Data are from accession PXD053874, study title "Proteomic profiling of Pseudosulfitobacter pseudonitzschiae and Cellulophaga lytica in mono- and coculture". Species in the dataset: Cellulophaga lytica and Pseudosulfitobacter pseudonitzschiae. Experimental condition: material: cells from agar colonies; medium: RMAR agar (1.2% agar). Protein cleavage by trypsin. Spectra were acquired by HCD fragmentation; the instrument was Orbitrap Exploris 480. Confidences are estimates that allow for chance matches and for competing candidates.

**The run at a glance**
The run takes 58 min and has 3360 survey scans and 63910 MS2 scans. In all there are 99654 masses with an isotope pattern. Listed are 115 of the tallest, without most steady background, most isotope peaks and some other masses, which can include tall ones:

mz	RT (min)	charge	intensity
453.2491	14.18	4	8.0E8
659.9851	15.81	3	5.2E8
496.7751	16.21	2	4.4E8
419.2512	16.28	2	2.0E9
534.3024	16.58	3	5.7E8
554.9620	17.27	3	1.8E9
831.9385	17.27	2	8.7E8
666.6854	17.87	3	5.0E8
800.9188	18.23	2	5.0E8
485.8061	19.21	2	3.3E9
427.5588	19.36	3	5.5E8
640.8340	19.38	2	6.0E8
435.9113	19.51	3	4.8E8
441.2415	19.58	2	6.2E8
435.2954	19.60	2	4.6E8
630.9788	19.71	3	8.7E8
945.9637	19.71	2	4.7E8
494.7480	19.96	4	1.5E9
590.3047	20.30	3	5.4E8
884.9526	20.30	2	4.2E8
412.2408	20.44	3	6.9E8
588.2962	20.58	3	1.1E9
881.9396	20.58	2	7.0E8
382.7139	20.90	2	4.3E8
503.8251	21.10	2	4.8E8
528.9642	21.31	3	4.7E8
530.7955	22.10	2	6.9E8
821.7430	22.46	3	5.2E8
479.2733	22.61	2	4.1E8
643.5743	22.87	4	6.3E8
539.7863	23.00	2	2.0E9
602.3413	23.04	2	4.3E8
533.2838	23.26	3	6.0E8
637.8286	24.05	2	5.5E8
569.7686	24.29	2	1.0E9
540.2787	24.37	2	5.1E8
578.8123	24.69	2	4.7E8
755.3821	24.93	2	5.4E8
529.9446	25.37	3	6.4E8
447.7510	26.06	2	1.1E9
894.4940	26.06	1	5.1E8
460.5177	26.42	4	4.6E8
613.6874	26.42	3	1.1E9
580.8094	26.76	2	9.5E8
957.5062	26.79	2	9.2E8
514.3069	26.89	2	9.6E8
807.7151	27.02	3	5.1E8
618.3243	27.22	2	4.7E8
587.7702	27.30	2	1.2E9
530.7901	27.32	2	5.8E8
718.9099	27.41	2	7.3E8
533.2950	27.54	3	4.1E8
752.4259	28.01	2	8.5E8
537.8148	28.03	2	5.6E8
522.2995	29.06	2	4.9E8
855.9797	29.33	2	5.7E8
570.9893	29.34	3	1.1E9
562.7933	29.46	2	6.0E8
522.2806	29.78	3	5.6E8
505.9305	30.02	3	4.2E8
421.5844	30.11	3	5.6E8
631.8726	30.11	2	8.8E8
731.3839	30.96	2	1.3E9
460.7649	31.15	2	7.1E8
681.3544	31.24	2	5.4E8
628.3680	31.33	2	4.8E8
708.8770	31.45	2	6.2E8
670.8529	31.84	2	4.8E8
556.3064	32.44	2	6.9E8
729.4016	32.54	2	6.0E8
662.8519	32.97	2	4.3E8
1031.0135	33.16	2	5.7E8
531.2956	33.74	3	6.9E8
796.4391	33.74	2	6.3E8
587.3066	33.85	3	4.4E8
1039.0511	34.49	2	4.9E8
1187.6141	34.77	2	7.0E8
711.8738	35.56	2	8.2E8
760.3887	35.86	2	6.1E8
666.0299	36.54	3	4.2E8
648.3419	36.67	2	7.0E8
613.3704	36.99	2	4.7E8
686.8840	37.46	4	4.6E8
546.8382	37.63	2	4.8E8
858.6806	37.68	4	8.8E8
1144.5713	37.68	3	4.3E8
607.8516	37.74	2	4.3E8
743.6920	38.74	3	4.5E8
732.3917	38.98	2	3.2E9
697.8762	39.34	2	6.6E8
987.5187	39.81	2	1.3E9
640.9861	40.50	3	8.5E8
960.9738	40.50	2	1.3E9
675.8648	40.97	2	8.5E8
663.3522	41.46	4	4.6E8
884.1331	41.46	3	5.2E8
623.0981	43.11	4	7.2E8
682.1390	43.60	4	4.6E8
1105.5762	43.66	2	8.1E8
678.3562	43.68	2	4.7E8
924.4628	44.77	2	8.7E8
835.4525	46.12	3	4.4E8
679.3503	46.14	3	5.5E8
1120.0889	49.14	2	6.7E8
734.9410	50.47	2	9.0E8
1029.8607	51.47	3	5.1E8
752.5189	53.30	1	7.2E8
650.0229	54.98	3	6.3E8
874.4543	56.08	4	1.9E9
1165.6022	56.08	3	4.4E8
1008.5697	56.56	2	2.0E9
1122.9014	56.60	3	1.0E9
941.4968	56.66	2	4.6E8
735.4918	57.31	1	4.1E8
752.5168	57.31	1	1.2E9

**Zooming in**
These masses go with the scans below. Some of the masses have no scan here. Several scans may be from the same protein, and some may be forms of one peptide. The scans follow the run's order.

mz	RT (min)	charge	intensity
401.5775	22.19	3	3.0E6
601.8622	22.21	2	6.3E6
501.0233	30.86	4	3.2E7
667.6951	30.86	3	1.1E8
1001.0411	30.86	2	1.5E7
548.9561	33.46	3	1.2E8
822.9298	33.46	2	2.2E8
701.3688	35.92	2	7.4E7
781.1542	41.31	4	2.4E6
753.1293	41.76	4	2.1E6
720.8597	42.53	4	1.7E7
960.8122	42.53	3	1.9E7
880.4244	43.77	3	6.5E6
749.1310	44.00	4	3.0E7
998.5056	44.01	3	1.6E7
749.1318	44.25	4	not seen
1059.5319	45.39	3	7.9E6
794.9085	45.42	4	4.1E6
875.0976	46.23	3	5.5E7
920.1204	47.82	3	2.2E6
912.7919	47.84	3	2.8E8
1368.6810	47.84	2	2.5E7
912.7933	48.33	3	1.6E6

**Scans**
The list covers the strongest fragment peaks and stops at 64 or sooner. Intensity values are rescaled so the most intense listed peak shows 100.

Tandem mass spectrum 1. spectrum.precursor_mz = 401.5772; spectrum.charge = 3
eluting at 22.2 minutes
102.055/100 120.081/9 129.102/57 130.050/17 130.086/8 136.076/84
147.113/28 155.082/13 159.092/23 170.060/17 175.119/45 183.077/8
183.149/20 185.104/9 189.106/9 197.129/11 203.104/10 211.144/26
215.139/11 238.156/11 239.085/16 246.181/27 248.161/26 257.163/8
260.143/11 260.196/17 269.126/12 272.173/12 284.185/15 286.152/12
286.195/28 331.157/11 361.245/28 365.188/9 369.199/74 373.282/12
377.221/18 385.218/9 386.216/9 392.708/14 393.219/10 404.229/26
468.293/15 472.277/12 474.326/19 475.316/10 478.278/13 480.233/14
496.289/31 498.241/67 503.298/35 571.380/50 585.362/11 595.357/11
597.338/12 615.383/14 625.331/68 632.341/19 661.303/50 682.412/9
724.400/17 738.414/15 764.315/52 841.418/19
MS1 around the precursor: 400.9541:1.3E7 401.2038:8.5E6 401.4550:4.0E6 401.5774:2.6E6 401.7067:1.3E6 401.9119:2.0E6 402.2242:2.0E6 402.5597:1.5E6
Candidate: KQFVEPLITK (very strong)
What each peak is:
imm. E 102.055
b2-H2O++ 120.081
y1-H2O 129.102
y1-NH3 130.086
y1 147.113
y2 248.161
b2 257.163
y5++ 286.195
y3 361.245
b3-H2O 386.216
b3 404.229
y4 474.326
b4 503.298
y5 571.380
b5 632.341
y6-H2O 682.412

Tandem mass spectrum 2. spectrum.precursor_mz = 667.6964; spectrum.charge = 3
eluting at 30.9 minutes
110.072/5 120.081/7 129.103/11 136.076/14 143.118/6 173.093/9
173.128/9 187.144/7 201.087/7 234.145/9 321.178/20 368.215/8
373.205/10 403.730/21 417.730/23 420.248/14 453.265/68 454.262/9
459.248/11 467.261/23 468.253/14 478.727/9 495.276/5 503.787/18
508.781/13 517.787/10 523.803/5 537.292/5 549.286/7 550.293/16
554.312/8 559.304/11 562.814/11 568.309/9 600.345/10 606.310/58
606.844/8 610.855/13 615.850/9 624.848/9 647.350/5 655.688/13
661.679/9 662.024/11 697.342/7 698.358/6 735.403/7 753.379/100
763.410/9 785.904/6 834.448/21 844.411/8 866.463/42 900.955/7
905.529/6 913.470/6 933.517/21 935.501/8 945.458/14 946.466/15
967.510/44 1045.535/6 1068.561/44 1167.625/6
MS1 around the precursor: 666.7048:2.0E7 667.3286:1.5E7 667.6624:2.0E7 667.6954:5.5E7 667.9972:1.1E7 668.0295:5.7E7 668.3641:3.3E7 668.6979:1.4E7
Candidate: SLRDKYAVTTLFGEVSSK (very strong)
What each peak is:
imm. F 120.081
y1-H2O 129.103
imm. Y 136.076
a2 173.128
y2 234.145
y3 321.178
b6-H2O++ 373.205
b7++ 417.730
y4 420.248
b8++ 467.261
b9-H2O++ 508.781
b9++ 517.787
y5 549.286
b10-H2O++ 559.304
b10++ 568.309
b5 600.345
y6 606.310
b11-H2O++ 615.850
b11++ 624.848
p-NH3+++ 662.024
y7 753.379
b6 763.410
b7 834.448
y8 866.463
b8 933.517
y9 967.510
y10 1068.561
y11 1167.625

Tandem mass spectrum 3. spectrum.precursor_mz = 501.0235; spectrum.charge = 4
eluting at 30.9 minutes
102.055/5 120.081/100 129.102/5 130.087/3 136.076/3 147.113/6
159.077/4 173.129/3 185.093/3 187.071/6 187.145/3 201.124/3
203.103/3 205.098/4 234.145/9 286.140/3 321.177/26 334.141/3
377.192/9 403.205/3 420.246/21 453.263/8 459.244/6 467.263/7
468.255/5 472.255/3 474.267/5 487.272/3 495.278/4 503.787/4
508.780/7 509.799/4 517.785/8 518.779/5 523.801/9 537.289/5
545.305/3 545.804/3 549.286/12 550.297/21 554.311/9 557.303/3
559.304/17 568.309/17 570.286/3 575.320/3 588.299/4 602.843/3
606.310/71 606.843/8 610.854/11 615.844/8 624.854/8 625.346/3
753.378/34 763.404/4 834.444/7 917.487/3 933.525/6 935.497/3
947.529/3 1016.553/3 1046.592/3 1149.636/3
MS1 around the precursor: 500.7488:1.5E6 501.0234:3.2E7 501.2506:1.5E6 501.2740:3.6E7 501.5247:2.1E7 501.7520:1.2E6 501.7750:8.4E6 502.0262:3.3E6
Same neutral mass as scan 2, in a different charge state and at about the same time. Shared peaks include scan 2's b10++, b11++, y2, y3, y4, y5, y6 and y7.
Candidate: SLRDKYAVTTLFGEVSSK (very strong)
What each peak is:
imm. E 102.055
imm. F 120.081
y1-H2O 129.102
y1-NH3 130.087
imm. Y 136.076
y1 147.113
int. GE-CO 159.077
a2 173.129
int. TT-H2O 185.093
int. GE 187.071
b2 201.124
int. TT 203.103
int. FG 205.098
y2 234.145
int. GEV 286.140
y3 321.177
int. FGE 334.141
y7++ 377.192
y4 420.246
b8++ 467.263
b4 472.255
b9-H2O++ 508.780
b9++ 517.785
y5 549.286
b10-H2O++ 559.304
b10++ 568.309
y6-H2O 588.299
y6 606.310
b11-H2O++ 615.844
b11++ 624.854
y7 753.378
b6 763.404
b7 834.444
b8 933.525
b9-H2O 1016.553

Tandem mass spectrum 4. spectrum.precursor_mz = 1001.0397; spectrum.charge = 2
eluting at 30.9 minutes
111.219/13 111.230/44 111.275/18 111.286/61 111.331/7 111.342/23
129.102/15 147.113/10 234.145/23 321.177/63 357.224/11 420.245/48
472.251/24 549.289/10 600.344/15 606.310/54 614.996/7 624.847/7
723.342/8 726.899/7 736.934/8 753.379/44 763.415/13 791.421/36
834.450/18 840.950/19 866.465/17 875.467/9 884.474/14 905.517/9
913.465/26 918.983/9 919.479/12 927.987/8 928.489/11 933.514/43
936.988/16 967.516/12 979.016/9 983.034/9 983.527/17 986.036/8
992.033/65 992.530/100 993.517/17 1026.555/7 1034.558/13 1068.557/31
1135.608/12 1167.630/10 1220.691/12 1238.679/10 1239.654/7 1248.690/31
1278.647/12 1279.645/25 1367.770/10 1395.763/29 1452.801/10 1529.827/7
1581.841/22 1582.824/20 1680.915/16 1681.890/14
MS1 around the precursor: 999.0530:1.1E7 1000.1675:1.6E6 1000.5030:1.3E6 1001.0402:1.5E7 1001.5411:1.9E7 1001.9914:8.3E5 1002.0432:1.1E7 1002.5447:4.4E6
Same neutral mass as scan 3, at another charge and at about the same time. The peaks in common include scan 3's b11++, y1, y2, y3, y4, y5, y6 and y7.
Candidate: SLRDKYAVTTLFGEVSSK (very strong)
What each peak is:
y1-H2O 129.102
y1 147.113
y2 234.145
y3 321.177
b3 357.224
y4 420.245
b4 472.251
y5 549.289
b5 600.344
y6 606.310
b11++ 624.847
b13++ 726.899
y7 753.379
b6 763.415
b14++ 791.421
b7 834.450
b15++ 840.950
y8 866.465
b16-H2O++ 875.467
b16++ 884.474
a8 905.517
b17-H2O++ 918.983
b17-NH3++ 919.479
b17++ 927.987
b17++ isotope 928.489
b8 933.514
y9 967.516
p-H2O++ 992.033
p-NH3++ 992.530
b9 1034.558
y10 1068.557
b10 1135.608
y11 1167.630
y12 1238.679
b11 1248.690
a12 1367.770
b12 1395.763
b13 1452.801
y14 1529.827
b14 1581.841
b15 1680.915

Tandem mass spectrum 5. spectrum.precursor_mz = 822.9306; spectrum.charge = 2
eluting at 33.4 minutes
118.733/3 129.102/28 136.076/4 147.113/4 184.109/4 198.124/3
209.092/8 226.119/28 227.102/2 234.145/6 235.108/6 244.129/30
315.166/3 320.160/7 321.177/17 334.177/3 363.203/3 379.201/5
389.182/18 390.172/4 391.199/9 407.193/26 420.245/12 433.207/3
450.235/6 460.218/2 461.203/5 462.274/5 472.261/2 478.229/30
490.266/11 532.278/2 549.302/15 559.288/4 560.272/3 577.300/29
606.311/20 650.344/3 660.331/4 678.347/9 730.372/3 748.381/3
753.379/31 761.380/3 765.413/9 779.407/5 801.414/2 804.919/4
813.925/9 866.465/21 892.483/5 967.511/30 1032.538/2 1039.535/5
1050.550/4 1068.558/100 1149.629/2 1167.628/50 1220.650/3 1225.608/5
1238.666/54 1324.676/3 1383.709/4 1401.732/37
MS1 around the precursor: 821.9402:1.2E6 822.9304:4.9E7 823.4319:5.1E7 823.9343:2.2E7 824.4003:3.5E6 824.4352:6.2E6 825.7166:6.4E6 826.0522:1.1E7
Against scan 4, this peptide measures about 356.22 Da lighter. Shared peaks include that scan's y4, y6, y7, y8, y9, y10, y11 and y12. Moved by the same mass: that scan's b5 to 244.129 (b2 here), b6 to 407.193 (b3 here), b7 to 478.229 (b4 here), b8 to 577.300 (b5 here), b9 to 678.347 (b6 here).
Candidate: DKYAVTTLFGEVSSK (very strong)
What each peak is:
y1-H2O 129.102
imm. Y 136.076
y1 147.113
b2-H2O 226.119
b2-NH3 227.102
y2 234.145
int. YA 235.108
b2 244.129
y3 321.177
int. YAV 334.177
int. KYA 363.203
a3 379.201
b3-H2O 389.182
b3 407.193
y4 420.245
int. FGEV 433.207
a4 450.235
b4-H2O 460.218
b4-NH3 461.203
int. KYAV 462.274
b4 478.229
a5 549.302
b5-H2O 559.288
b5-NH3 560.272
b5 577.300
y6 606.311
b6-H2O 660.331
b6 678.347
y7 753.379
b7-H2O 761.380
y14++ 765.413
p-H2O++ 813.925
y8 866.465
b8 892.483
y9 967.511
y10-H2O 1050.550
y10 1068.558
y11-H2O 1149.629
y11 1167.628
y12-H2O 1220.650
b11 1225.608
y12 1238.666
b12 1324.676
y13-H2O 1383.709
y13 1401.732

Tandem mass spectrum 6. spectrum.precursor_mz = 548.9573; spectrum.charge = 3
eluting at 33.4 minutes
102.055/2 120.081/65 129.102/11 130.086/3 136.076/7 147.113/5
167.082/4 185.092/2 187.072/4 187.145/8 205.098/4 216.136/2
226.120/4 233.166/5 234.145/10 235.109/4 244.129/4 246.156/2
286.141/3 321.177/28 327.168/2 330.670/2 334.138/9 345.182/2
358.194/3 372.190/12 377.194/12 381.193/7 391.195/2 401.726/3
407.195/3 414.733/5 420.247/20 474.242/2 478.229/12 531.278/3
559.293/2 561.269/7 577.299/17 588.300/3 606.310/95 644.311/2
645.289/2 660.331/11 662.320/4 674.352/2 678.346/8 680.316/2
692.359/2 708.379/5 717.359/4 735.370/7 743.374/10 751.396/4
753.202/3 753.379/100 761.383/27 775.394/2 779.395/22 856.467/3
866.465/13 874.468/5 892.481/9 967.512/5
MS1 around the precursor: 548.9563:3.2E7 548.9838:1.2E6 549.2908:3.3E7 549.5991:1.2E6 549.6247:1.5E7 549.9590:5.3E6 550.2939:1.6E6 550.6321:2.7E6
Same neutral mass as scan 5, in a different charge state and at about the same time. Recurring here: scan 5's y1, y2, y3, y4, y6, y7, y8 and y9.
Candidate: DKYAVTTLFGEVSSK (very strong)
What each peak is:
imm. E 102.055
imm. F 120.081
y1-H2O 129.102
y1-NH3 130.086
imm. Y 136.076
y1 147.113
int. GE 187.072
int. FG 205.098
a2 216.136
b2-H2O 226.120
y2 234.145
int. YA 235.109
b2 244.129
int. GEV 286.141
y3 321.177
b6-H2O++ 330.670
int. FGE 334.138
y7++ 377.194
b7-H2O++ 381.193
b3 407.195
y4 420.247
b4 478.229
y5-H2O 531.278
b5-H2O 559.293
b5 577.299
y6-H2O 588.300
y6 606.310
b6-H2O 660.331
b6 678.346
y13-H2O++ 692.359
y7-H2O 735.370
a7 751.396
y7 753.379
b7-H2O 761.383
b7 779.395
y8 866.465
b8-H2O 874.468
b8 892.481
y9 967.512

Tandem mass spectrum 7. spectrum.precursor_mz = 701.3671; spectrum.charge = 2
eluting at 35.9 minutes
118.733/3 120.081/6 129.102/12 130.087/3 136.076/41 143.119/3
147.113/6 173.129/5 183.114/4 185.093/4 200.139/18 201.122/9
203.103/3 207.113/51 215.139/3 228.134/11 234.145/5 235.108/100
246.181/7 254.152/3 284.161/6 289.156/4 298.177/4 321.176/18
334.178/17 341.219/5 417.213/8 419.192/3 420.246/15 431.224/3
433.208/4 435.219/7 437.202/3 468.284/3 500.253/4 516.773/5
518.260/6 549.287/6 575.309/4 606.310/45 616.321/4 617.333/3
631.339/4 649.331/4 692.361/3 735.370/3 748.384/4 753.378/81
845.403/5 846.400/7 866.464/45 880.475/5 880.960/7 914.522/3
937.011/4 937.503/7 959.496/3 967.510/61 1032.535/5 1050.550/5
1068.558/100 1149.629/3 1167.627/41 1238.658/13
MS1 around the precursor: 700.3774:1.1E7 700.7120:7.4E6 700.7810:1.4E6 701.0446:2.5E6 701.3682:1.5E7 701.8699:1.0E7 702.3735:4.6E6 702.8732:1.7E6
Against scan 5, the neutral mass is about 243.13 Da lighter. Shared peaks include that scan's y4, y6, y7, y8, y9, y10, y11 and y12. Moved by the same mass: that scan's b4 to 235.108 (b2 here), b5 to 334.178 (b3 here), b6 to 435.219 (b4 here).
Candidate: YAVTTLFGEVSSK (very strong)
What each peak is:
imm. F 120.081
y1-H2O 129.102
y1-NH3 130.087
imm. Y 136.076
y1 147.113
int. VT-CO 173.129
int. VT-H2O 183.114
int. TT-H2O 185.093
int. VT 201.122
int. TT 203.103
a2 207.113
int. TL 215.139
y2 234.145
b2 235.108
y3 321.176
b3 334.178
b4-H2O 417.213
y4 420.246
int. FGEV 433.208
b4 435.219
b5-H2O 518.260
y5 549.287
y11-H2O++ 575.309
y6 606.310
b6-H2O 631.339
p-H2O++ 692.361
y7-H2O 735.370
y7 753.378
y8 866.464
y9 967.510
y10-H2O 1050.550
y10 1068.558
y11 1167.627
y12 1238.658

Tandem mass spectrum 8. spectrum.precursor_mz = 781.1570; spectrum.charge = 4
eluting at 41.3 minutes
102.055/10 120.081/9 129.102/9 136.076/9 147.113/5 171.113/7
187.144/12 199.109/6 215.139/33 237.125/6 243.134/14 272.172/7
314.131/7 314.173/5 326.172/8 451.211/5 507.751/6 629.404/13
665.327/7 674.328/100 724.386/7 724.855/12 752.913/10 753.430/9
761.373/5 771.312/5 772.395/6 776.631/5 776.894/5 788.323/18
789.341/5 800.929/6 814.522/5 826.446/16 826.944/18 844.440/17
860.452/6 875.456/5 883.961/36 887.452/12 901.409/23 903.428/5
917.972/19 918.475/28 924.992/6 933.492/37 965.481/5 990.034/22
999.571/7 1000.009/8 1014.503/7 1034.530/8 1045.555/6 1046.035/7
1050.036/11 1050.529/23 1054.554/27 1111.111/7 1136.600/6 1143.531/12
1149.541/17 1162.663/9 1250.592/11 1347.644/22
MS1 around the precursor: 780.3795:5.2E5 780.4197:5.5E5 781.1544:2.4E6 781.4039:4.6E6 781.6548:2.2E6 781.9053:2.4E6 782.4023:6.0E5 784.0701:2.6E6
Candidate: LGDNADMALIELVDFNEVYNAGKPKEKK (strong)
What each peak is:
imm. E 102.055
imm. F 120.081
y1-H2O 129.102
imm. Y 136.076
y1 147.113
b2 171.113
y7+++ 272.172
y5 629.404
y13++ 752.913
b8-NH3 771.312
p-NH3++++ 776.894
b8 788.323
y7 814.522
y14++ 826.446
y14++ isotope 826.944
y15-NH3++ 875.456
y15++ 883.961
b9 901.409
y16-NH3++ 924.992
y16++ 933.492
y17++ 990.034
b10 1014.503
y18-H2O++ 1045.555
y18-NH3++ 1046.035
y18++ 1054.554
y19++ 1111.111
b11 1143.531
y10 1162.663

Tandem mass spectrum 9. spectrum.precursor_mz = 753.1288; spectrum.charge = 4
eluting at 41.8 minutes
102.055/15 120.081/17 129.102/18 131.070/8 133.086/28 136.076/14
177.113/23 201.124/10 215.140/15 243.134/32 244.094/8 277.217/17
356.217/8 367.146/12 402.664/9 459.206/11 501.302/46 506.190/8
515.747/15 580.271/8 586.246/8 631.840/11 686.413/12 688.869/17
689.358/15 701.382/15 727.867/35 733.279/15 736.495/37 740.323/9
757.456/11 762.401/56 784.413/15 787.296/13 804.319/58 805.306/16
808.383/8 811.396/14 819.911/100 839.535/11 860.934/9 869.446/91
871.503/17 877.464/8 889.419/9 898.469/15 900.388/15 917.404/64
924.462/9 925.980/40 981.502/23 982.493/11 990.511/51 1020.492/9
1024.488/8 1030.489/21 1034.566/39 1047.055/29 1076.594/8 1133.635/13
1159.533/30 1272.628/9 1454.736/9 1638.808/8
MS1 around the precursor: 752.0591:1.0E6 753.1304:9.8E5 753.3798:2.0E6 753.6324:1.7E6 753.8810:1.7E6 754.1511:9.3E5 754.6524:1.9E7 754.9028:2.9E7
Candidate: LGDNADM[+15.9949]ALIELVDFNEVYNAGKPKEK (very strong)
What each peak is:
imm. E 102.055
imm. F 120.081
y1-H2O 129.102
imm. Y 136.076
int. IE-CO 215.140
int. IE 243.134
int. NE 244.094
int. LIE 356.217
y4 501.302
int. DFNE 506.190
b6 586.246
y11++ 631.840
y6 686.413
y12++ 688.869
b7 733.279
b8-CH4SO 740.323
y7 757.456
y13++ 762.401
b8-NH3 787.296
b8 804.319
y14-NH3++ 811.396
y14++ 819.911
y15-NH3++ 860.934
y15++ 869.446
y8 871.503
b9-NH3 900.388
b9 917.404
y16++ 925.980
y17-H2O++ 981.502
y17++ 990.511
b10 1030.489
y9 1034.566
y18++ 1047.055
y10 1133.635
b11 1159.533
b12 1272.628
y14 1638.808

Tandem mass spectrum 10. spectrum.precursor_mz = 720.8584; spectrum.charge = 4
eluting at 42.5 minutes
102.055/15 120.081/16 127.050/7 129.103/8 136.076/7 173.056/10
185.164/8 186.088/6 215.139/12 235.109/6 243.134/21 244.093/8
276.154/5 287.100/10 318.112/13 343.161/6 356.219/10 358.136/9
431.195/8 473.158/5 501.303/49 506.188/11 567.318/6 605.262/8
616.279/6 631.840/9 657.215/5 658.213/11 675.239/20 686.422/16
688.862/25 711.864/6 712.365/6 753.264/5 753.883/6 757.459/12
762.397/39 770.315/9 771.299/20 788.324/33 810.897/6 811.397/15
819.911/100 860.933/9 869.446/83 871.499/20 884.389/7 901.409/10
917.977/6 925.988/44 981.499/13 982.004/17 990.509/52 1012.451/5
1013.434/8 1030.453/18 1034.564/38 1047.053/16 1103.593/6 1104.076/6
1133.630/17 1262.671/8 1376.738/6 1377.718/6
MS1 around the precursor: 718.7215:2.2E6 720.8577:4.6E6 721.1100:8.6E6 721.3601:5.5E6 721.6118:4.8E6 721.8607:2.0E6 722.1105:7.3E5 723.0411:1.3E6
Relative to scan 9, this peptide measures about 129.08 Da lighter. The peaks in common include that scan's y11++, y12++, y13++, y14++, y15++, y16++, y17++ and y18++. Moved by the same mass: scan 9's b8 to 675.239 (b7 here), b9 to 788.324 (b8 here), b10 to 901.409 (b9 here), b11 to 1030.453 (b10 here).
Candidate: GDNADMALIELVDFNEVYNAGKPKEK (very strong)
What each peak is:
imm. E 102.055
imm. F 120.081
y1-H2O 129.103
imm. Y 136.076
b2 173.056
int. NA 186.088
int. IE-CO 215.139
int. IE 243.134
int. NE 244.093
y2 276.154
b3 287.100
int. ADM 318.112
int. NEV 343.161
int. LIE 356.219
b4 358.136
int. DMAL 431.195
b5 473.158
y4 501.303
int. DFNE 506.188
y10++ 567.318
y11++ 631.840
b7-NH3 658.213
b7 675.239
y6 686.422
y12++ 688.862
y13-NH3++ 753.883
y7 757.459
y13++ 762.397
b8-H2O 770.315
b8-NH3 771.299
b8 788.324
y14-H2O++ 810.897
y14-NH3++ 811.397
y14++ 819.911
y15-NH3++ 860.933
y15++ 869.446
y8 871.499
b9-NH3 884.389
b9 901.409
y16++ 925.988
y17-H2O++ 981.499
y17-NH3++ 982.004
y17++ 990.509
b10-NH3 1013.434
b10 1030.453
y9 1034.564
y18++ 1047.053
y19++ 1103.593
y10 1133.630
y11 1262.671

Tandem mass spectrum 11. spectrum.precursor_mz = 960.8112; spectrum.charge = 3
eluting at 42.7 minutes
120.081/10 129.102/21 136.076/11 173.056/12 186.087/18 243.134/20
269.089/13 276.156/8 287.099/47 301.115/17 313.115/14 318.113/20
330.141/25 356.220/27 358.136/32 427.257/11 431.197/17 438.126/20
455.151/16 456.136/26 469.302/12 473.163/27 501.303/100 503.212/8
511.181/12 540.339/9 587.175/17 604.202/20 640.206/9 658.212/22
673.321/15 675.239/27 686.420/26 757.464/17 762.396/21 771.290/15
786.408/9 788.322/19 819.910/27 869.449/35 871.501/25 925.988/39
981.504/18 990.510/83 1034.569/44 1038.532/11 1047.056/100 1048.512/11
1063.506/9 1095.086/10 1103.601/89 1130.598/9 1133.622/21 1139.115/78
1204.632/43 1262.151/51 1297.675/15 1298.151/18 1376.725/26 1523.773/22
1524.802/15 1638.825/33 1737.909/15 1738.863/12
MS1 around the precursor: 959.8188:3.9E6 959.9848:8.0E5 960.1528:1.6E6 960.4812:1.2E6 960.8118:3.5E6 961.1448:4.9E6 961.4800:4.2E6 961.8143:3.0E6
Same neutral mass as scan 10, in a different charge state and at about the same time. Shared peaks include that scan's y10, y13++, y14++, y15++, y16++, y17++, y18++ and y19++.
Candidate: GDNADMALIELVDFNEVYNAGKPKEK (very strong)
What each peak is:
imm. F 120.081
y1-H2O 129.102
imm. Y 136.076
b2 173.056
int. NA 186.087
int. IE 243.134
b3-H2O 269.089
y2 276.156
b3 287.099
int. DNA 301.115
int. ADM 318.113
a4 330.141
int. LIE 356.220
b4 358.136
int. ALIE 427.257
int. DMAL 431.197
b5-H2O 455.151
b5-NH3 456.136
int. LIEL 469.302
b5 473.163
y4 501.303
b6-NH3 587.175
b6 604.202
b7-NH3 658.212
b7 675.239
y6 686.420
y7 757.464
y13++ 762.396
b8-NH3 771.290
b8 788.322
y14++ 819.910
y15++ 869.449
y8 871.501
y16++ 925.988
y17-H2O++ 981.504
y17++ 990.510
y9 1034.569
y18-NH3++ 1038.532
y18++ 1047.056
y19-NH3++ 1095.086
y19++ 1103.601
y20-NH3++ 1130.598
y10 1133.622
y20++ 1139.115
y21++ 1204.632
y22++ 1262.151
y23++ 1297.675
y12 1376.725
y13 1523.773
y14 1638.825
y15 1737.909

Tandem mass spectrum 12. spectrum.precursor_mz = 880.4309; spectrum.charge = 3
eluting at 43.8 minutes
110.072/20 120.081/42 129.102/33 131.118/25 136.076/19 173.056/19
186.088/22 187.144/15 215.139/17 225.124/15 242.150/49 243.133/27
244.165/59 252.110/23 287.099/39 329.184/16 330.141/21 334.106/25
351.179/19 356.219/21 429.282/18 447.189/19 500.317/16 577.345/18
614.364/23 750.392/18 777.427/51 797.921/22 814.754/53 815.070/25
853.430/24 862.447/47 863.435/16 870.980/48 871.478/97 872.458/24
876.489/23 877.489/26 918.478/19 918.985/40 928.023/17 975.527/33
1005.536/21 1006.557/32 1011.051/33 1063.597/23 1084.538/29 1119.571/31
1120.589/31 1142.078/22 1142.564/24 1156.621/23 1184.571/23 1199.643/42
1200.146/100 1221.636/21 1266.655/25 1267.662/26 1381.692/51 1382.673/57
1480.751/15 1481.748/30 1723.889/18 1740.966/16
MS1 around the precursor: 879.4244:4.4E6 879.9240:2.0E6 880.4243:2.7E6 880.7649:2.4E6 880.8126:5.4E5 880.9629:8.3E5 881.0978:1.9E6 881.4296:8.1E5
Candidate: GDNADM[+15.9949]ALIELVDFNEVYNAGKPK (very strong)
What each peak is:
imm. F 120.081
y1-H2O 129.102
imm. Y 136.076
b2 173.056
y5-NH3++ 242.150
y2 244.165
b3 287.099
int. ADM[+15.9949] 334.106
int. LIE 356.219
y4 429.282
int. DM[+15.9949]AL 447.189
y5 500.317
y6 614.364
y7 777.427
y15-NH3++ 853.430
y8 876.489
y8 isotope 877.489
y16++ 918.478
y16++ isotope 918.985
y9 1005.536
y10 1119.571
y11 1266.655
y11 isotope 1267.662
y12 1381.692
y13 1480.751

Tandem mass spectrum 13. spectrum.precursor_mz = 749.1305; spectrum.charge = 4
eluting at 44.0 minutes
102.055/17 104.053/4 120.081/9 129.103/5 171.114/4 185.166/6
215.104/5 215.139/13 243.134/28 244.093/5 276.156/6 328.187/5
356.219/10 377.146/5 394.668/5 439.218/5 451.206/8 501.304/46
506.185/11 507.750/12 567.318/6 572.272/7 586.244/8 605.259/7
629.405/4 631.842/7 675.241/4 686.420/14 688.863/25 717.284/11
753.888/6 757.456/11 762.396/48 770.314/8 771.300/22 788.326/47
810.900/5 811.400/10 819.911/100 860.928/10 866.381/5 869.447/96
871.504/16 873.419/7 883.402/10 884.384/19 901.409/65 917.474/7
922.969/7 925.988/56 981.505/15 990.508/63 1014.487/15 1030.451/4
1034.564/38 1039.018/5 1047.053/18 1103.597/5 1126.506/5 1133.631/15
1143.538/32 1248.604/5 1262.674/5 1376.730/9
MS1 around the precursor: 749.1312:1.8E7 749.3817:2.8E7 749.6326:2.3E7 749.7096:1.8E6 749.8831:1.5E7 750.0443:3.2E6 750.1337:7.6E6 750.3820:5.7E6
Relative to scan 9, the neutral mass is about 15.99 Da lighter. Shared peaks include scan 9's y11++, y12++, y13++, y14++, y15++, y16++, y17++ and y18++. Shifted by that mass: scan 9's b7 to 717.284, b8 to 788.326, b9 to 901.409, b10 to 1014.487, b11 to 1143.538.
Candidate: LGDNADMALIELVDFNEVYNAGKPKEK (very strong)
What each peak is:
imm. E 102.055
imm. M 104.053
imm. F 120.081
y1-H2O 129.103
b2 171.114
int. VD 215.104
int. IE-CO 215.139
int. IE 243.134
int. NE 244.093
y2 276.156
int. LVD 328.187
int. LIE 356.219
int. DFN 377.146
y4 501.304
int. DFNE 506.185
y10++ 567.318
b6 586.244
y5 629.405
y11++ 631.842
y6 686.420
y12++ 688.863
b7 717.284
y13-NH3++ 753.888
y7 757.456
y13++ 762.396
b8-H2O 770.314
b8-NH3 771.300
b8 788.326
y14-H2O++ 810.900
y14-NH3++ 811.400
y14++ 819.911
y15-NH3++ 860.928
y15++ 869.447
y8 871.504
a9 873.419
b9-H2O 883.402
b9-NH3 884.384
b9 901.409
y16-NH3++ 917.474
y16++ 925.988
y17-H2O++ 981.505
y17++ 990.508
b10 1014.487
y9 1034.564
y18++ 1047.053
y19++ 1103.597
b11-NH3 1126.506
y10 1133.631
b11 1143.538
y11 1262.674
y12 1376.730

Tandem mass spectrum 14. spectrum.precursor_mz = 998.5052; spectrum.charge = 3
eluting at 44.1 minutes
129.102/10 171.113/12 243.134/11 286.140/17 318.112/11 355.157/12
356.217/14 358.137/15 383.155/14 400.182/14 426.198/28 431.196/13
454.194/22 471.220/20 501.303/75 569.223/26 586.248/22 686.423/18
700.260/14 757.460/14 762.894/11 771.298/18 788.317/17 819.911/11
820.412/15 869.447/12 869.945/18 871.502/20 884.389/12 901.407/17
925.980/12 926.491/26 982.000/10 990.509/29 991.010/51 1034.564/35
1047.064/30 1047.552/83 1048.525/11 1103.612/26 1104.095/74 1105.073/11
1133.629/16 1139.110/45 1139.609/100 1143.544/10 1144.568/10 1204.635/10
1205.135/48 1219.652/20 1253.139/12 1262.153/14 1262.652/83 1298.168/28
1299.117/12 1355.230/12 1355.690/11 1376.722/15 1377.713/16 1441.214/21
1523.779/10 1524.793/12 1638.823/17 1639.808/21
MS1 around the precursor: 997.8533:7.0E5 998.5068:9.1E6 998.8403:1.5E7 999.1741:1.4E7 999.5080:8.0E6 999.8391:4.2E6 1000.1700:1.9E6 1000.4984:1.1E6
Same neutral mass as scan 13, in a different charge state and at about the same time. Shared peaks include that scan's y9, y10, y12, y14++, y15++, y16++, y17++ and y18++.
Candidate: LGDNADMALIELVDFNEVYNAGKPKEK (very strong)
What each peak is:
y1-H2O 129.102
b2 171.113
int. IE 243.134
b3 286.140
int. ADM 318.112
int. LIE 356.217
int. GDNA 358.137
b4-NH3 383.155
b4 400.182
int. DMAL 431.196
b5-NH3 454.194
b5 471.220
y4 501.303
b6-NH3 569.223
b6 586.248
y6 686.423
b7-NH3 700.260
y7 757.460
b8-NH3 771.298
b8 788.317
y14++ 819.911
y14++ isotope 820.412
y15++ 869.447
y15++ isotope 869.945
y8 871.502
b9-NH3 884.389
b9 901.407
y16++ 925.980
y17-NH3++ 982.000
y17++ 990.509
y17++ isotope 991.010
y9 1034.564
y18++ 1047.064
y10 1133.629
y20++ 1139.110
y20++ isotope 1139.609
b11 1143.544
y21++ 1204.635
y22-H2O++ 1253.139
y22++ 1262.153
b13 1355.690
y12 1376.722
y13 1523.779
y13 isotope 1524.793
y14 1638.823

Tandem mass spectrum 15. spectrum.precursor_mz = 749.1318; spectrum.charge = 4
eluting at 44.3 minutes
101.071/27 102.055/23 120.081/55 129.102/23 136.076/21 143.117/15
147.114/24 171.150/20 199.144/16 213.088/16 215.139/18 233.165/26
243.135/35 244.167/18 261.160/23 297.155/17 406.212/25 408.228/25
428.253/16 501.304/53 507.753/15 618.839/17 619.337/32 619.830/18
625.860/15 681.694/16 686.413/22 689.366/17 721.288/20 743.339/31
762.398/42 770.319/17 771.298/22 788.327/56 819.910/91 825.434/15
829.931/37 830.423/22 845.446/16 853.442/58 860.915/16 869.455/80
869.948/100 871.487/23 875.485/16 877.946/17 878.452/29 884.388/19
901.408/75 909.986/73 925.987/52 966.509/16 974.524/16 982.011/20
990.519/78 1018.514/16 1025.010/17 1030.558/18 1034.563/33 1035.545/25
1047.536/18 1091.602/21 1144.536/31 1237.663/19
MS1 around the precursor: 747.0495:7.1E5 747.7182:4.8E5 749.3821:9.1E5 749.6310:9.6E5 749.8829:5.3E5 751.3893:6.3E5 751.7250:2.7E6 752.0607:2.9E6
Same neutral mass as scan 14, in a different charge state and at about the same time. Shared peaks include that scan's b9, y4, y6, y9, y14++, y15++, y16++ and y17++.
Candidate: LGDNADMALIELVDFNEVYNAGKPKEK (strong)
What each peak is:
imm. E 102.055
imm. F 120.081
y1-H2O 129.102
imm. Y 136.076
a2 143.117
y1 147.114
int. IE-CO 215.139
int. IE 243.135
y4 501.304
y6 686.413
y13++ 762.398
b8-H2O 770.319
b8-NH3 771.298
b8 788.327
y14++ 819.910
y15++ 869.455
b9-NH3 884.388
b9 901.408
y16++ 925.987
y17++ 990.519
y9 1034.563

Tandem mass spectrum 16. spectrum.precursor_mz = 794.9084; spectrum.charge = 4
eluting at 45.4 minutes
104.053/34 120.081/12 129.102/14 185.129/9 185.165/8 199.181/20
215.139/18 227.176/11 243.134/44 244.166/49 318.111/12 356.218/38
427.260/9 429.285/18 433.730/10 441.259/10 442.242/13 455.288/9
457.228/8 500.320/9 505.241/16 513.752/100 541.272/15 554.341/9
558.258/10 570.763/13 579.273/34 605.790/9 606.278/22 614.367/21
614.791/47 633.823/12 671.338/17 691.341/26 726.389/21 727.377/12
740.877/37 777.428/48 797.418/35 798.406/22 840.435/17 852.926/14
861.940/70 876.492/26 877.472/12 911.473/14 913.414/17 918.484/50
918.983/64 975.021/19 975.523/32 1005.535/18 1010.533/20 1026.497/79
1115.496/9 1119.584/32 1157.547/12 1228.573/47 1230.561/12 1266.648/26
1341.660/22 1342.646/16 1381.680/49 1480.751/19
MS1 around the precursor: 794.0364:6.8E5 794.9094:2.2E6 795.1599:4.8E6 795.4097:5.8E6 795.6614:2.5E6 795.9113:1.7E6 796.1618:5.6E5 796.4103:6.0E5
Compared with scan 12, the neutral mass is about 537.33 Da heavier. Shared peaks include scan 12's y7, y8, y9, y10, y11, y12, y13 and y16++.
Candidate: LGNRLGDNADMALIELVDFNEVYNAGKPK (very strong)
What each peak is:
imm. M 104.053
imm. F 120.081
y1-H2O 129.102
int. AL 185.129
int. LI-CO 199.181
int. IE-CO 215.139
int. LI 227.176
int. IE 243.134
y2 244.166
int. ADM 318.111
int. LIE 356.218
y4 429.285
b4 441.259
int. RLGD 442.242
int. IELV 455.288
int. ELVD 457.228
y5 500.320
b10-NH3++ 505.241
b10++ 513.752
b5 554.341
b11-NH3++ 570.763
b11++ 579.273
b12-H2O++ 605.790
b12-NH3++ 606.278
y6 614.367
b12++ 614.791
y11++ 633.823
b13++ 671.338
y12++ 691.341
b7 726.389
y13++ 740.877
y7 777.428
y14++ 797.418
b8 840.435
y15-H2O++ 852.926
y15++ 861.940
y8 876.492
b9 911.473
y16++ 918.484
y16++ isotope 918.983
y17++ 975.021
y17++ isotope 975.523
y9 1005.535
y18++ 1010.533
b10 1026.497
y10 1119.584
b11 1157.547
b12 1228.573
y11 1266.648
b13 1341.660
y12 1381.680
y13 1480.751

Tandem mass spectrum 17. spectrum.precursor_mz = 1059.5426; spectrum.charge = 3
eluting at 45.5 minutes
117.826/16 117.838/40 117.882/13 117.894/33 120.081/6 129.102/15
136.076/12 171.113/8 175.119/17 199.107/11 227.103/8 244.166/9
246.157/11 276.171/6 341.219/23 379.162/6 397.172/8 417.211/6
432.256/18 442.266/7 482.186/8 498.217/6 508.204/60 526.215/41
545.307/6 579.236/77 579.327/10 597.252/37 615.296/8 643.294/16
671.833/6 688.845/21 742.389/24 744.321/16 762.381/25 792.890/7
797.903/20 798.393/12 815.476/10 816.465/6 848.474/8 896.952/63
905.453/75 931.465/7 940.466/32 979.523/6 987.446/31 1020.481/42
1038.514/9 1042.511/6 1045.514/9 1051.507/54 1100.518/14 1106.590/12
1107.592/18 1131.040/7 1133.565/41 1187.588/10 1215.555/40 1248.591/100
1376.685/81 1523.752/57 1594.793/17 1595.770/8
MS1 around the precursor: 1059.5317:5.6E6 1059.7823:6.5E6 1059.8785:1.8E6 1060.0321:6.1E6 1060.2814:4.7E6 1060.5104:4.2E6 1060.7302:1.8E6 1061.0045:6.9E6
Candidate: LGNRLGDNADMALIELVDFNEVYNAGKPK (weak)
What each peak is:
imm. F 120.081
y1-H2O 129.102
imm. Y 136.076
b2 171.113
y2 244.166
y20++ 1133.565
y28-NH3++ 1523.752

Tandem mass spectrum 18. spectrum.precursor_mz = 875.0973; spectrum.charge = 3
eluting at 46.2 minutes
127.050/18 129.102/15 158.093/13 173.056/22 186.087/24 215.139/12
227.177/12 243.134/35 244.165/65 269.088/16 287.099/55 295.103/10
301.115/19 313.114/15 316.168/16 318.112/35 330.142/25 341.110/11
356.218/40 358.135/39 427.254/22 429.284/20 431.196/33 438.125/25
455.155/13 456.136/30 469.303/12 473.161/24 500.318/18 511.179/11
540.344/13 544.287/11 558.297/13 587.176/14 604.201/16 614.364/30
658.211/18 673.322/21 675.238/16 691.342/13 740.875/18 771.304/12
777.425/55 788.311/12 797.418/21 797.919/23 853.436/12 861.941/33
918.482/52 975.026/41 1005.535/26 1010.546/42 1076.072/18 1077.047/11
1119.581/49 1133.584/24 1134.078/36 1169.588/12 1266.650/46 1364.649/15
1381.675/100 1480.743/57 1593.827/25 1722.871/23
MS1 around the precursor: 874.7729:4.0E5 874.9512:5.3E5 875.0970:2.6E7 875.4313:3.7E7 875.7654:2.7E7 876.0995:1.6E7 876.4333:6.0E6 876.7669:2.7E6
Relative to scan 12, the neutral mass is about 16.00 Da lighter. Recurring here: that scan's y6, y7, y9, y10, y11, y12, y13 and y16++.
Candidate: GDNADMALIELVDFNEVYNAGKPK (very strong)
What each peak is:
y1-H2O 129.102
int. NA-CO 158.093
b2 173.056
int. NA 186.087
int. IE-CO 215.139
int. LI 227.177
int. IE 243.134
y2 244.165
b3-H2O 269.088
b3 287.099
int. DNA 301.115
int. MAL 316.168
int. ADM 318.112
a4 330.142
b4-NH3 341.110
int. LIE 356.218
b4 358.135
int. ALIE 427.254
y4 429.284
int. DMAL 431.196
b5-H2O 455.155
b5-NH3 456.136
int. LIEL 469.303
b5 473.161
y5 500.318
b6-NH3 587.176
b6 604.201
y6 614.364
b7-NH3 658.211
b7 675.238
y12++ 691.342
y13++ 740.875
b8-NH3 771.304
y7 777.425
y14++ 797.418
y14++ isotope 797.919
y15++ 861.941
y16++ 918.482
y17++ 975.026
y9 1005.535
y18++ 1010.546
y19++ 1076.072
y10 1119.581
y20++ 1133.584
y20++ isotope 1134.078
y11 1266.650
y12-NH3 1364.649
y12 1381.675
y13 1480.743
y14 1593.827
y15 1722.871

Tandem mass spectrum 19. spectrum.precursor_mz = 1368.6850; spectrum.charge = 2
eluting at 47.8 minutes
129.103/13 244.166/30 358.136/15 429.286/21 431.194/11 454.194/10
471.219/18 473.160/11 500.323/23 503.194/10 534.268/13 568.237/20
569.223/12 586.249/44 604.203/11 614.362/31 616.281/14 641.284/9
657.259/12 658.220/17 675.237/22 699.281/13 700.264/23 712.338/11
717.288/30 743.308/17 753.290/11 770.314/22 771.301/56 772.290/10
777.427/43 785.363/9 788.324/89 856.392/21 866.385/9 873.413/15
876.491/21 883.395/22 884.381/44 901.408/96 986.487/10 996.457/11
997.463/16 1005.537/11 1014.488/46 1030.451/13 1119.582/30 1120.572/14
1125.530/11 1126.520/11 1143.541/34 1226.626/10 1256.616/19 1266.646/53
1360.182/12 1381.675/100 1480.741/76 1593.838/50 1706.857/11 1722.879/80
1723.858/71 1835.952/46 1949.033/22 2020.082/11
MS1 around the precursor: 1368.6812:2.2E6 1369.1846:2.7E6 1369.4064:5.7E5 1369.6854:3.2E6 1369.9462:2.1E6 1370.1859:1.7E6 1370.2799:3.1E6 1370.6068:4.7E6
Compared with scan 18, the neutral mass is about 113.09 Da heavier. The peaks in common include scan 18's y7, y9, y10, y11, y12, y13, y14 and y15. Shifted by that mass: that scan's b4 to 471.219 (b5 here), b5 to 586.249 (b6 here), b6 to 717.288 (b7 here), b7 to 788.324 (b8 here).
Candidate: LGDNADMALIELVDFNEVYNAGKPK (very strong)
What each peak is:
y1-H2O 129.103
y2 244.166
int. GDNA 358.136
y4 429.286
int. DMAL 431.194
b5-NH3 454.194
b5 471.219
y5 500.323
b6-H2O 568.237
b6-NH3 569.223
b6 586.249
y6 614.362
b7-H2O 699.281
b7-NH3 700.264
b7 717.288
b8-H2O 770.314
b8-NH3 771.301
y7 777.427
b8 788.324
a9 873.413
y8 876.491
b9-H2O 883.395
b9-NH3 884.381
b9 901.408
b10-NH3 997.463
y9 1005.537
b10 1014.488
y10 1119.582
b11-H2O 1125.530
b11-NH3 1126.520
b11 1143.541
b12 1256.616
y11 1266.646
p-NH3++ 1360.182
y12 1381.675
y13 1480.741
y14 1593.838
y15 1722.879
y16 1835.952
y17 1949.033
y18 2020.082

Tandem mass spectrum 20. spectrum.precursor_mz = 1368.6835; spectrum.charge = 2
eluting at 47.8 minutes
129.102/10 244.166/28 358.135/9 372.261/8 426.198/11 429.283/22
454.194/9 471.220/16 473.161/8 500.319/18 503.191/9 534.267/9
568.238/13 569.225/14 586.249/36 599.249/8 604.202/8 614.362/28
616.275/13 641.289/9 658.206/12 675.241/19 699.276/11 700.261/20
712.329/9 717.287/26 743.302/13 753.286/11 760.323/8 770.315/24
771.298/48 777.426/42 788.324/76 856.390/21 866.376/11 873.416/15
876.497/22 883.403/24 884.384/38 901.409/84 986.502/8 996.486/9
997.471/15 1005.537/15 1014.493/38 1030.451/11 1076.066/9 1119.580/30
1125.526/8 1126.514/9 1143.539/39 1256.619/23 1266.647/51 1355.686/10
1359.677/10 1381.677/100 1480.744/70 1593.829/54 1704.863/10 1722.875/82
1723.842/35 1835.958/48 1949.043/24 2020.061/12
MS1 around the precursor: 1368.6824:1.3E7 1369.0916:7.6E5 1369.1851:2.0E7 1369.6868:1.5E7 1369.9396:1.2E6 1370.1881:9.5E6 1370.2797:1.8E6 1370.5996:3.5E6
Same precursor as scan 19 and at about the same time. Shared peaks include scan 19's y11, y12, y13, y14, y15, y16, y17 and y18.
Candidate: LGDNADMALIELVDFNEVYNAGKPK (very strong)
What each peak is:
y1-H2O 129.102
y2 244.166
int. GDNA 358.135
y3 372.261
y4 429.283
b5-NH3 454.194
b5 471.220
y5 500.319
b6-H2O 568.238
b6-NH3 569.225
b6 586.249
y6 614.362
b7-H2O 699.276
b7-NH3 700.261
b7 717.287
b8-H2O 770.315
b8-NH3 771.298
y7 777.426
b8 788.324
a9 873.416
y8 876.497
b9-H2O 883.403
b9-NH3 884.384
b9 901.409
a10 986.502
b10-H2O 996.486
b10-NH3 997.471
y9 1005.537
b10 1014.493
y19++ 1076.066
y10 1119.580
b11-H2O 1125.526
b11-NH3 1126.514
b11 1143.539
b12 1256.619
y11 1266.647
b13 1355.686
p-H2O++ 1359.677
y12 1381.677
y13 1480.744
y14 1593.829
y15-H2O 1704.863
y15 1722.875
y16 1835.958
y17 1949.043
y18 2020.061

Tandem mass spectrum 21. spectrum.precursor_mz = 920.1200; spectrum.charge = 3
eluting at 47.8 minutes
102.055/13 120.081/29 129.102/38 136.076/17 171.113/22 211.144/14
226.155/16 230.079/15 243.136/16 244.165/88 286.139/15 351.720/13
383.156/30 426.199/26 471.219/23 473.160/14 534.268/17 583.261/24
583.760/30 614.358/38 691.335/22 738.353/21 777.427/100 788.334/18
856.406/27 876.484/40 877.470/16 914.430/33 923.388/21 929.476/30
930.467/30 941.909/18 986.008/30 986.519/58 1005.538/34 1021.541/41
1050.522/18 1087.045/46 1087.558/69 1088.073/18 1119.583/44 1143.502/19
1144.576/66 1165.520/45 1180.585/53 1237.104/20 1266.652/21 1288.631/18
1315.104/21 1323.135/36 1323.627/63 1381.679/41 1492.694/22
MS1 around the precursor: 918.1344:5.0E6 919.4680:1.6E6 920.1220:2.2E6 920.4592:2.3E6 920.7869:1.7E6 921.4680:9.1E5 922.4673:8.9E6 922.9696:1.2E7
Against scan 19, the neutral mass is about 21.98 Da heavier. The peaks in common include scan 19's y2, y6, y7, y8, y9, y10, y11 and y12. Moved by the same mass: that scan's b11 to 1165.520.
Candidate: LGDNADMALIELVDFNEVYNAGKPK plus a sodium ion in place of a proton (+21.982 Da), site not determined (strong)
What each peak is:
imm. E 102.055
imm. F 120.081
y1-H2O 129.102
imm. Y 136.076
b2 171.113
y2-H2O 226.155
int. DN 230.079
y2 244.165
b3 286.139
b4-NH3 383.156
b5 471.219
y6 614.358
y12++ 691.335
y7 777.427
b8 788.334
y8 876.484
p-NH3+++ 914.430
y16++ 929.476
y17++ 986.008
y9 1005.538
y18++ 1021.541
y19++ 1087.045
y10 1119.583
y20++ 1144.576
b11 1165.520
y22++ 1237.104
y11 1266.652
y24++ 1323.135
y24++ isotope 1323.627
y12 1381.679
b14 1492.694

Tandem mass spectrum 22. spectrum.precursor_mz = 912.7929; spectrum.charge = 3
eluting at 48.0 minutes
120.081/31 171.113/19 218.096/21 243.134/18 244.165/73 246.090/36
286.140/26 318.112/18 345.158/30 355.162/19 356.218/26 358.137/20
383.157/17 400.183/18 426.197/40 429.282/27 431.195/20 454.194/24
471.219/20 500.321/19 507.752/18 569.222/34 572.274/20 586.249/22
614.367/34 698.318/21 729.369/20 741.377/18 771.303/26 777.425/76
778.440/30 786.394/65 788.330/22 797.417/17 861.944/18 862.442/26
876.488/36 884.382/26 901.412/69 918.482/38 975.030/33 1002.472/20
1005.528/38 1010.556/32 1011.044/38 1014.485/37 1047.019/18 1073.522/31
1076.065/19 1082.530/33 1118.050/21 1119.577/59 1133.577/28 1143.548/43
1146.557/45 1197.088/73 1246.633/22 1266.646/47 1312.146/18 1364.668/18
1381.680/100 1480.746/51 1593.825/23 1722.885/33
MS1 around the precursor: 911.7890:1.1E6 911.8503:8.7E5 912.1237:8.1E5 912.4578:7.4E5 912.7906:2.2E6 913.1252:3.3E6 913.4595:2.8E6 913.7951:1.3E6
The same neutral mass as scan 19, at another charge and at about the same time. The peaks in common include that scan's y8, y9, y10, y11, y12, y13, y14 and y15.
Candidate: LGDNADMALIELVDFNEVYNAGKPK (very strong)
What each peak is:
imm. F 120.081
b2 171.113
int. IE 243.134
y2 244.165
b3 286.140
int. ADM 318.112
int. LIE 356.218
int. GDNA 358.137
b4-NH3 383.157
b4 400.183
y4 429.282
int. DMAL 431.195
b5-NH3 454.194
b5 471.219
y5 500.321
b6-NH3 569.222
b6 586.249
y6 614.367
b8-NH3 771.303
y7 777.425
b8 788.330
y14++ 797.417
y15++ 861.944
y15++ isotope 862.442
y8 876.488
b9-NH3 884.382
b9 901.412
y16++ 918.482
y17++ 975.030
y9 1005.528
y18++ 1010.556
b10 1014.485
y19++ 1076.065
y10 1119.577
y20++ 1133.577
b11 1143.548
y11 1266.646
y24++ 1312.146
y12-NH3 1364.668
y12 1381.680
y13 1480.746
y14 1593.825
y15 1722.885

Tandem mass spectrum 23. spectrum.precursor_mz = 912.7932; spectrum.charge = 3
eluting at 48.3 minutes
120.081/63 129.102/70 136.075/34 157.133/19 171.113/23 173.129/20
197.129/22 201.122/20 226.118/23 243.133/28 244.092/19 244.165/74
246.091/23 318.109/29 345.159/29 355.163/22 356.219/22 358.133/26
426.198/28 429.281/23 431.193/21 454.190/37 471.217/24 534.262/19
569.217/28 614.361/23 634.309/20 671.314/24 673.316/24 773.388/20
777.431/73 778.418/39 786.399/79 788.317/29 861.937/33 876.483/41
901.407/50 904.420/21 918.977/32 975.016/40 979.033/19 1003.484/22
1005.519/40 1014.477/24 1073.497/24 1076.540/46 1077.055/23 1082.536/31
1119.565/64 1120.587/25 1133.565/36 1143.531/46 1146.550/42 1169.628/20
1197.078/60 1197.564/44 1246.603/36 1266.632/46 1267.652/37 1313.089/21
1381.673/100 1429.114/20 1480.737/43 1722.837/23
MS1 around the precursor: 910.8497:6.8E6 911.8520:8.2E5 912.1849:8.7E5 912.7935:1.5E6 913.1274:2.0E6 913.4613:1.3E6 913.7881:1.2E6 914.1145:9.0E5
Same precursor as scan 22 and at about the same time. Recurring here: that scan's y9, y10, y11, y12, y13, y15++, y17++ and y20++.
Candidate: LGDNADMALIELVDFNEVYNAGKPK (very strong)
What each peak is:
imm. F 120.081
y1-H2O 129.102
imm. Y 136.075
b2 171.113
int. IE 243.133
int. NE 244.092
y2 244.165
int. ADM 318.109
int. LIE 356.219
int. GDNA 358.133
y4 429.281
int. DMAL 431.193
b5-NH3 454.190
b5 471.217
b6-NH3 569.217
y6 614.361
y7 777.431
b8 788.317
y15++ 861.937
y8 876.483
b9 901.407
y17++ 975.016
y9 1005.519
b10 1014.477
y10 1119.565
y20++ 1133.565
b11 1143.531
y11 1266.632
y12 1381.673
y13 1480.737
y15 1722.837

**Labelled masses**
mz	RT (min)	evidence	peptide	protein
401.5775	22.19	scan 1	KQFVEPLITK	rplQ
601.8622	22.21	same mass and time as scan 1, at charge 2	KQFVEPLITK	rplQ
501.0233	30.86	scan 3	SLRDKYAVTTLFGEVSSK	rplQ
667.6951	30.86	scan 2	SLRDKYAVTTLFGEVSSK	rplQ
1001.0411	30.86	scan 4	SLRDKYAVTTLFGEVSSK	rplQ
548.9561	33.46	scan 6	DKYAVTTLFGEVSSK	rplQ
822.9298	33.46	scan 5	DKYAVTTLFGEVSSK	rplQ
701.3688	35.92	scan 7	YAVTTLFGEVSSK	rplQ
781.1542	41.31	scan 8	LGDNADMALIELVDFNEVYNAGKPKEKK	rplQ
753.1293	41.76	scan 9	LGDNADM[+15.9949]ALIELVDFNEVYNAGKPKEK	rplQ
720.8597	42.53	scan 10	GDNADMALIELVDFNEVYNAGKPKEK	rplQ
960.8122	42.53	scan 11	GDNADMALIELVDFNEVYNAGKPKEK	rplQ
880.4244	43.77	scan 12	GDNADM[+15.9949]ALIELVDFNEVYNAGKPK	rplQ
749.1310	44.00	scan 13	LGDNADMALIELVDFNEVYNAGKPKEK	rplQ
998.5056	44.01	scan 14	LGDNADMALIELVDFNEVYNAGKPKEK	rplQ
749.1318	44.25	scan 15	LGDNADMALIELVDFNEVYNAGKPKEK	rplQ
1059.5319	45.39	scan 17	LGNRLGDNADMALIELVDFNEVYNAGKPK (uncertain)	rplQ, if the peptide is right
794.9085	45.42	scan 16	LGNRLGDNADMALIELVDFNEVYNAGKPK	rplQ
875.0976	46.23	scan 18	GDNADMALIELVDFNEVYNAGKPK	rplQ
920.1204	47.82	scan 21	LGDNADMALIELVDFNEVYNAGKPK, carrying a sodium ion in place of a proton (+21.982 Da) at an undetermined site	rplQ
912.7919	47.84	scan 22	LGDNADMALIELVDFNEVYNAGKPK	rplQ
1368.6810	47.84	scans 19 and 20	LGDNADMALIELVDFNEVYNAGKPK	rplQ
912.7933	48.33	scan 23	LGDNADMALIELVDFNEVYNAGKPK	rplQ

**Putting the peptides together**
- Scans 1, 2, 3, 4, 5, 6, 7, 8, 9, 10, 11, 12, 13, 14, 15, 16, 18, 19, 20, 21, 22 and 23: 10 peptides of Large ribosomal subunit protein bL17 (rplQ, F0RF19). These scans cover residues 45-54, 76-93 and 107-138 of its 162 residues. Scan 17 may belong here too.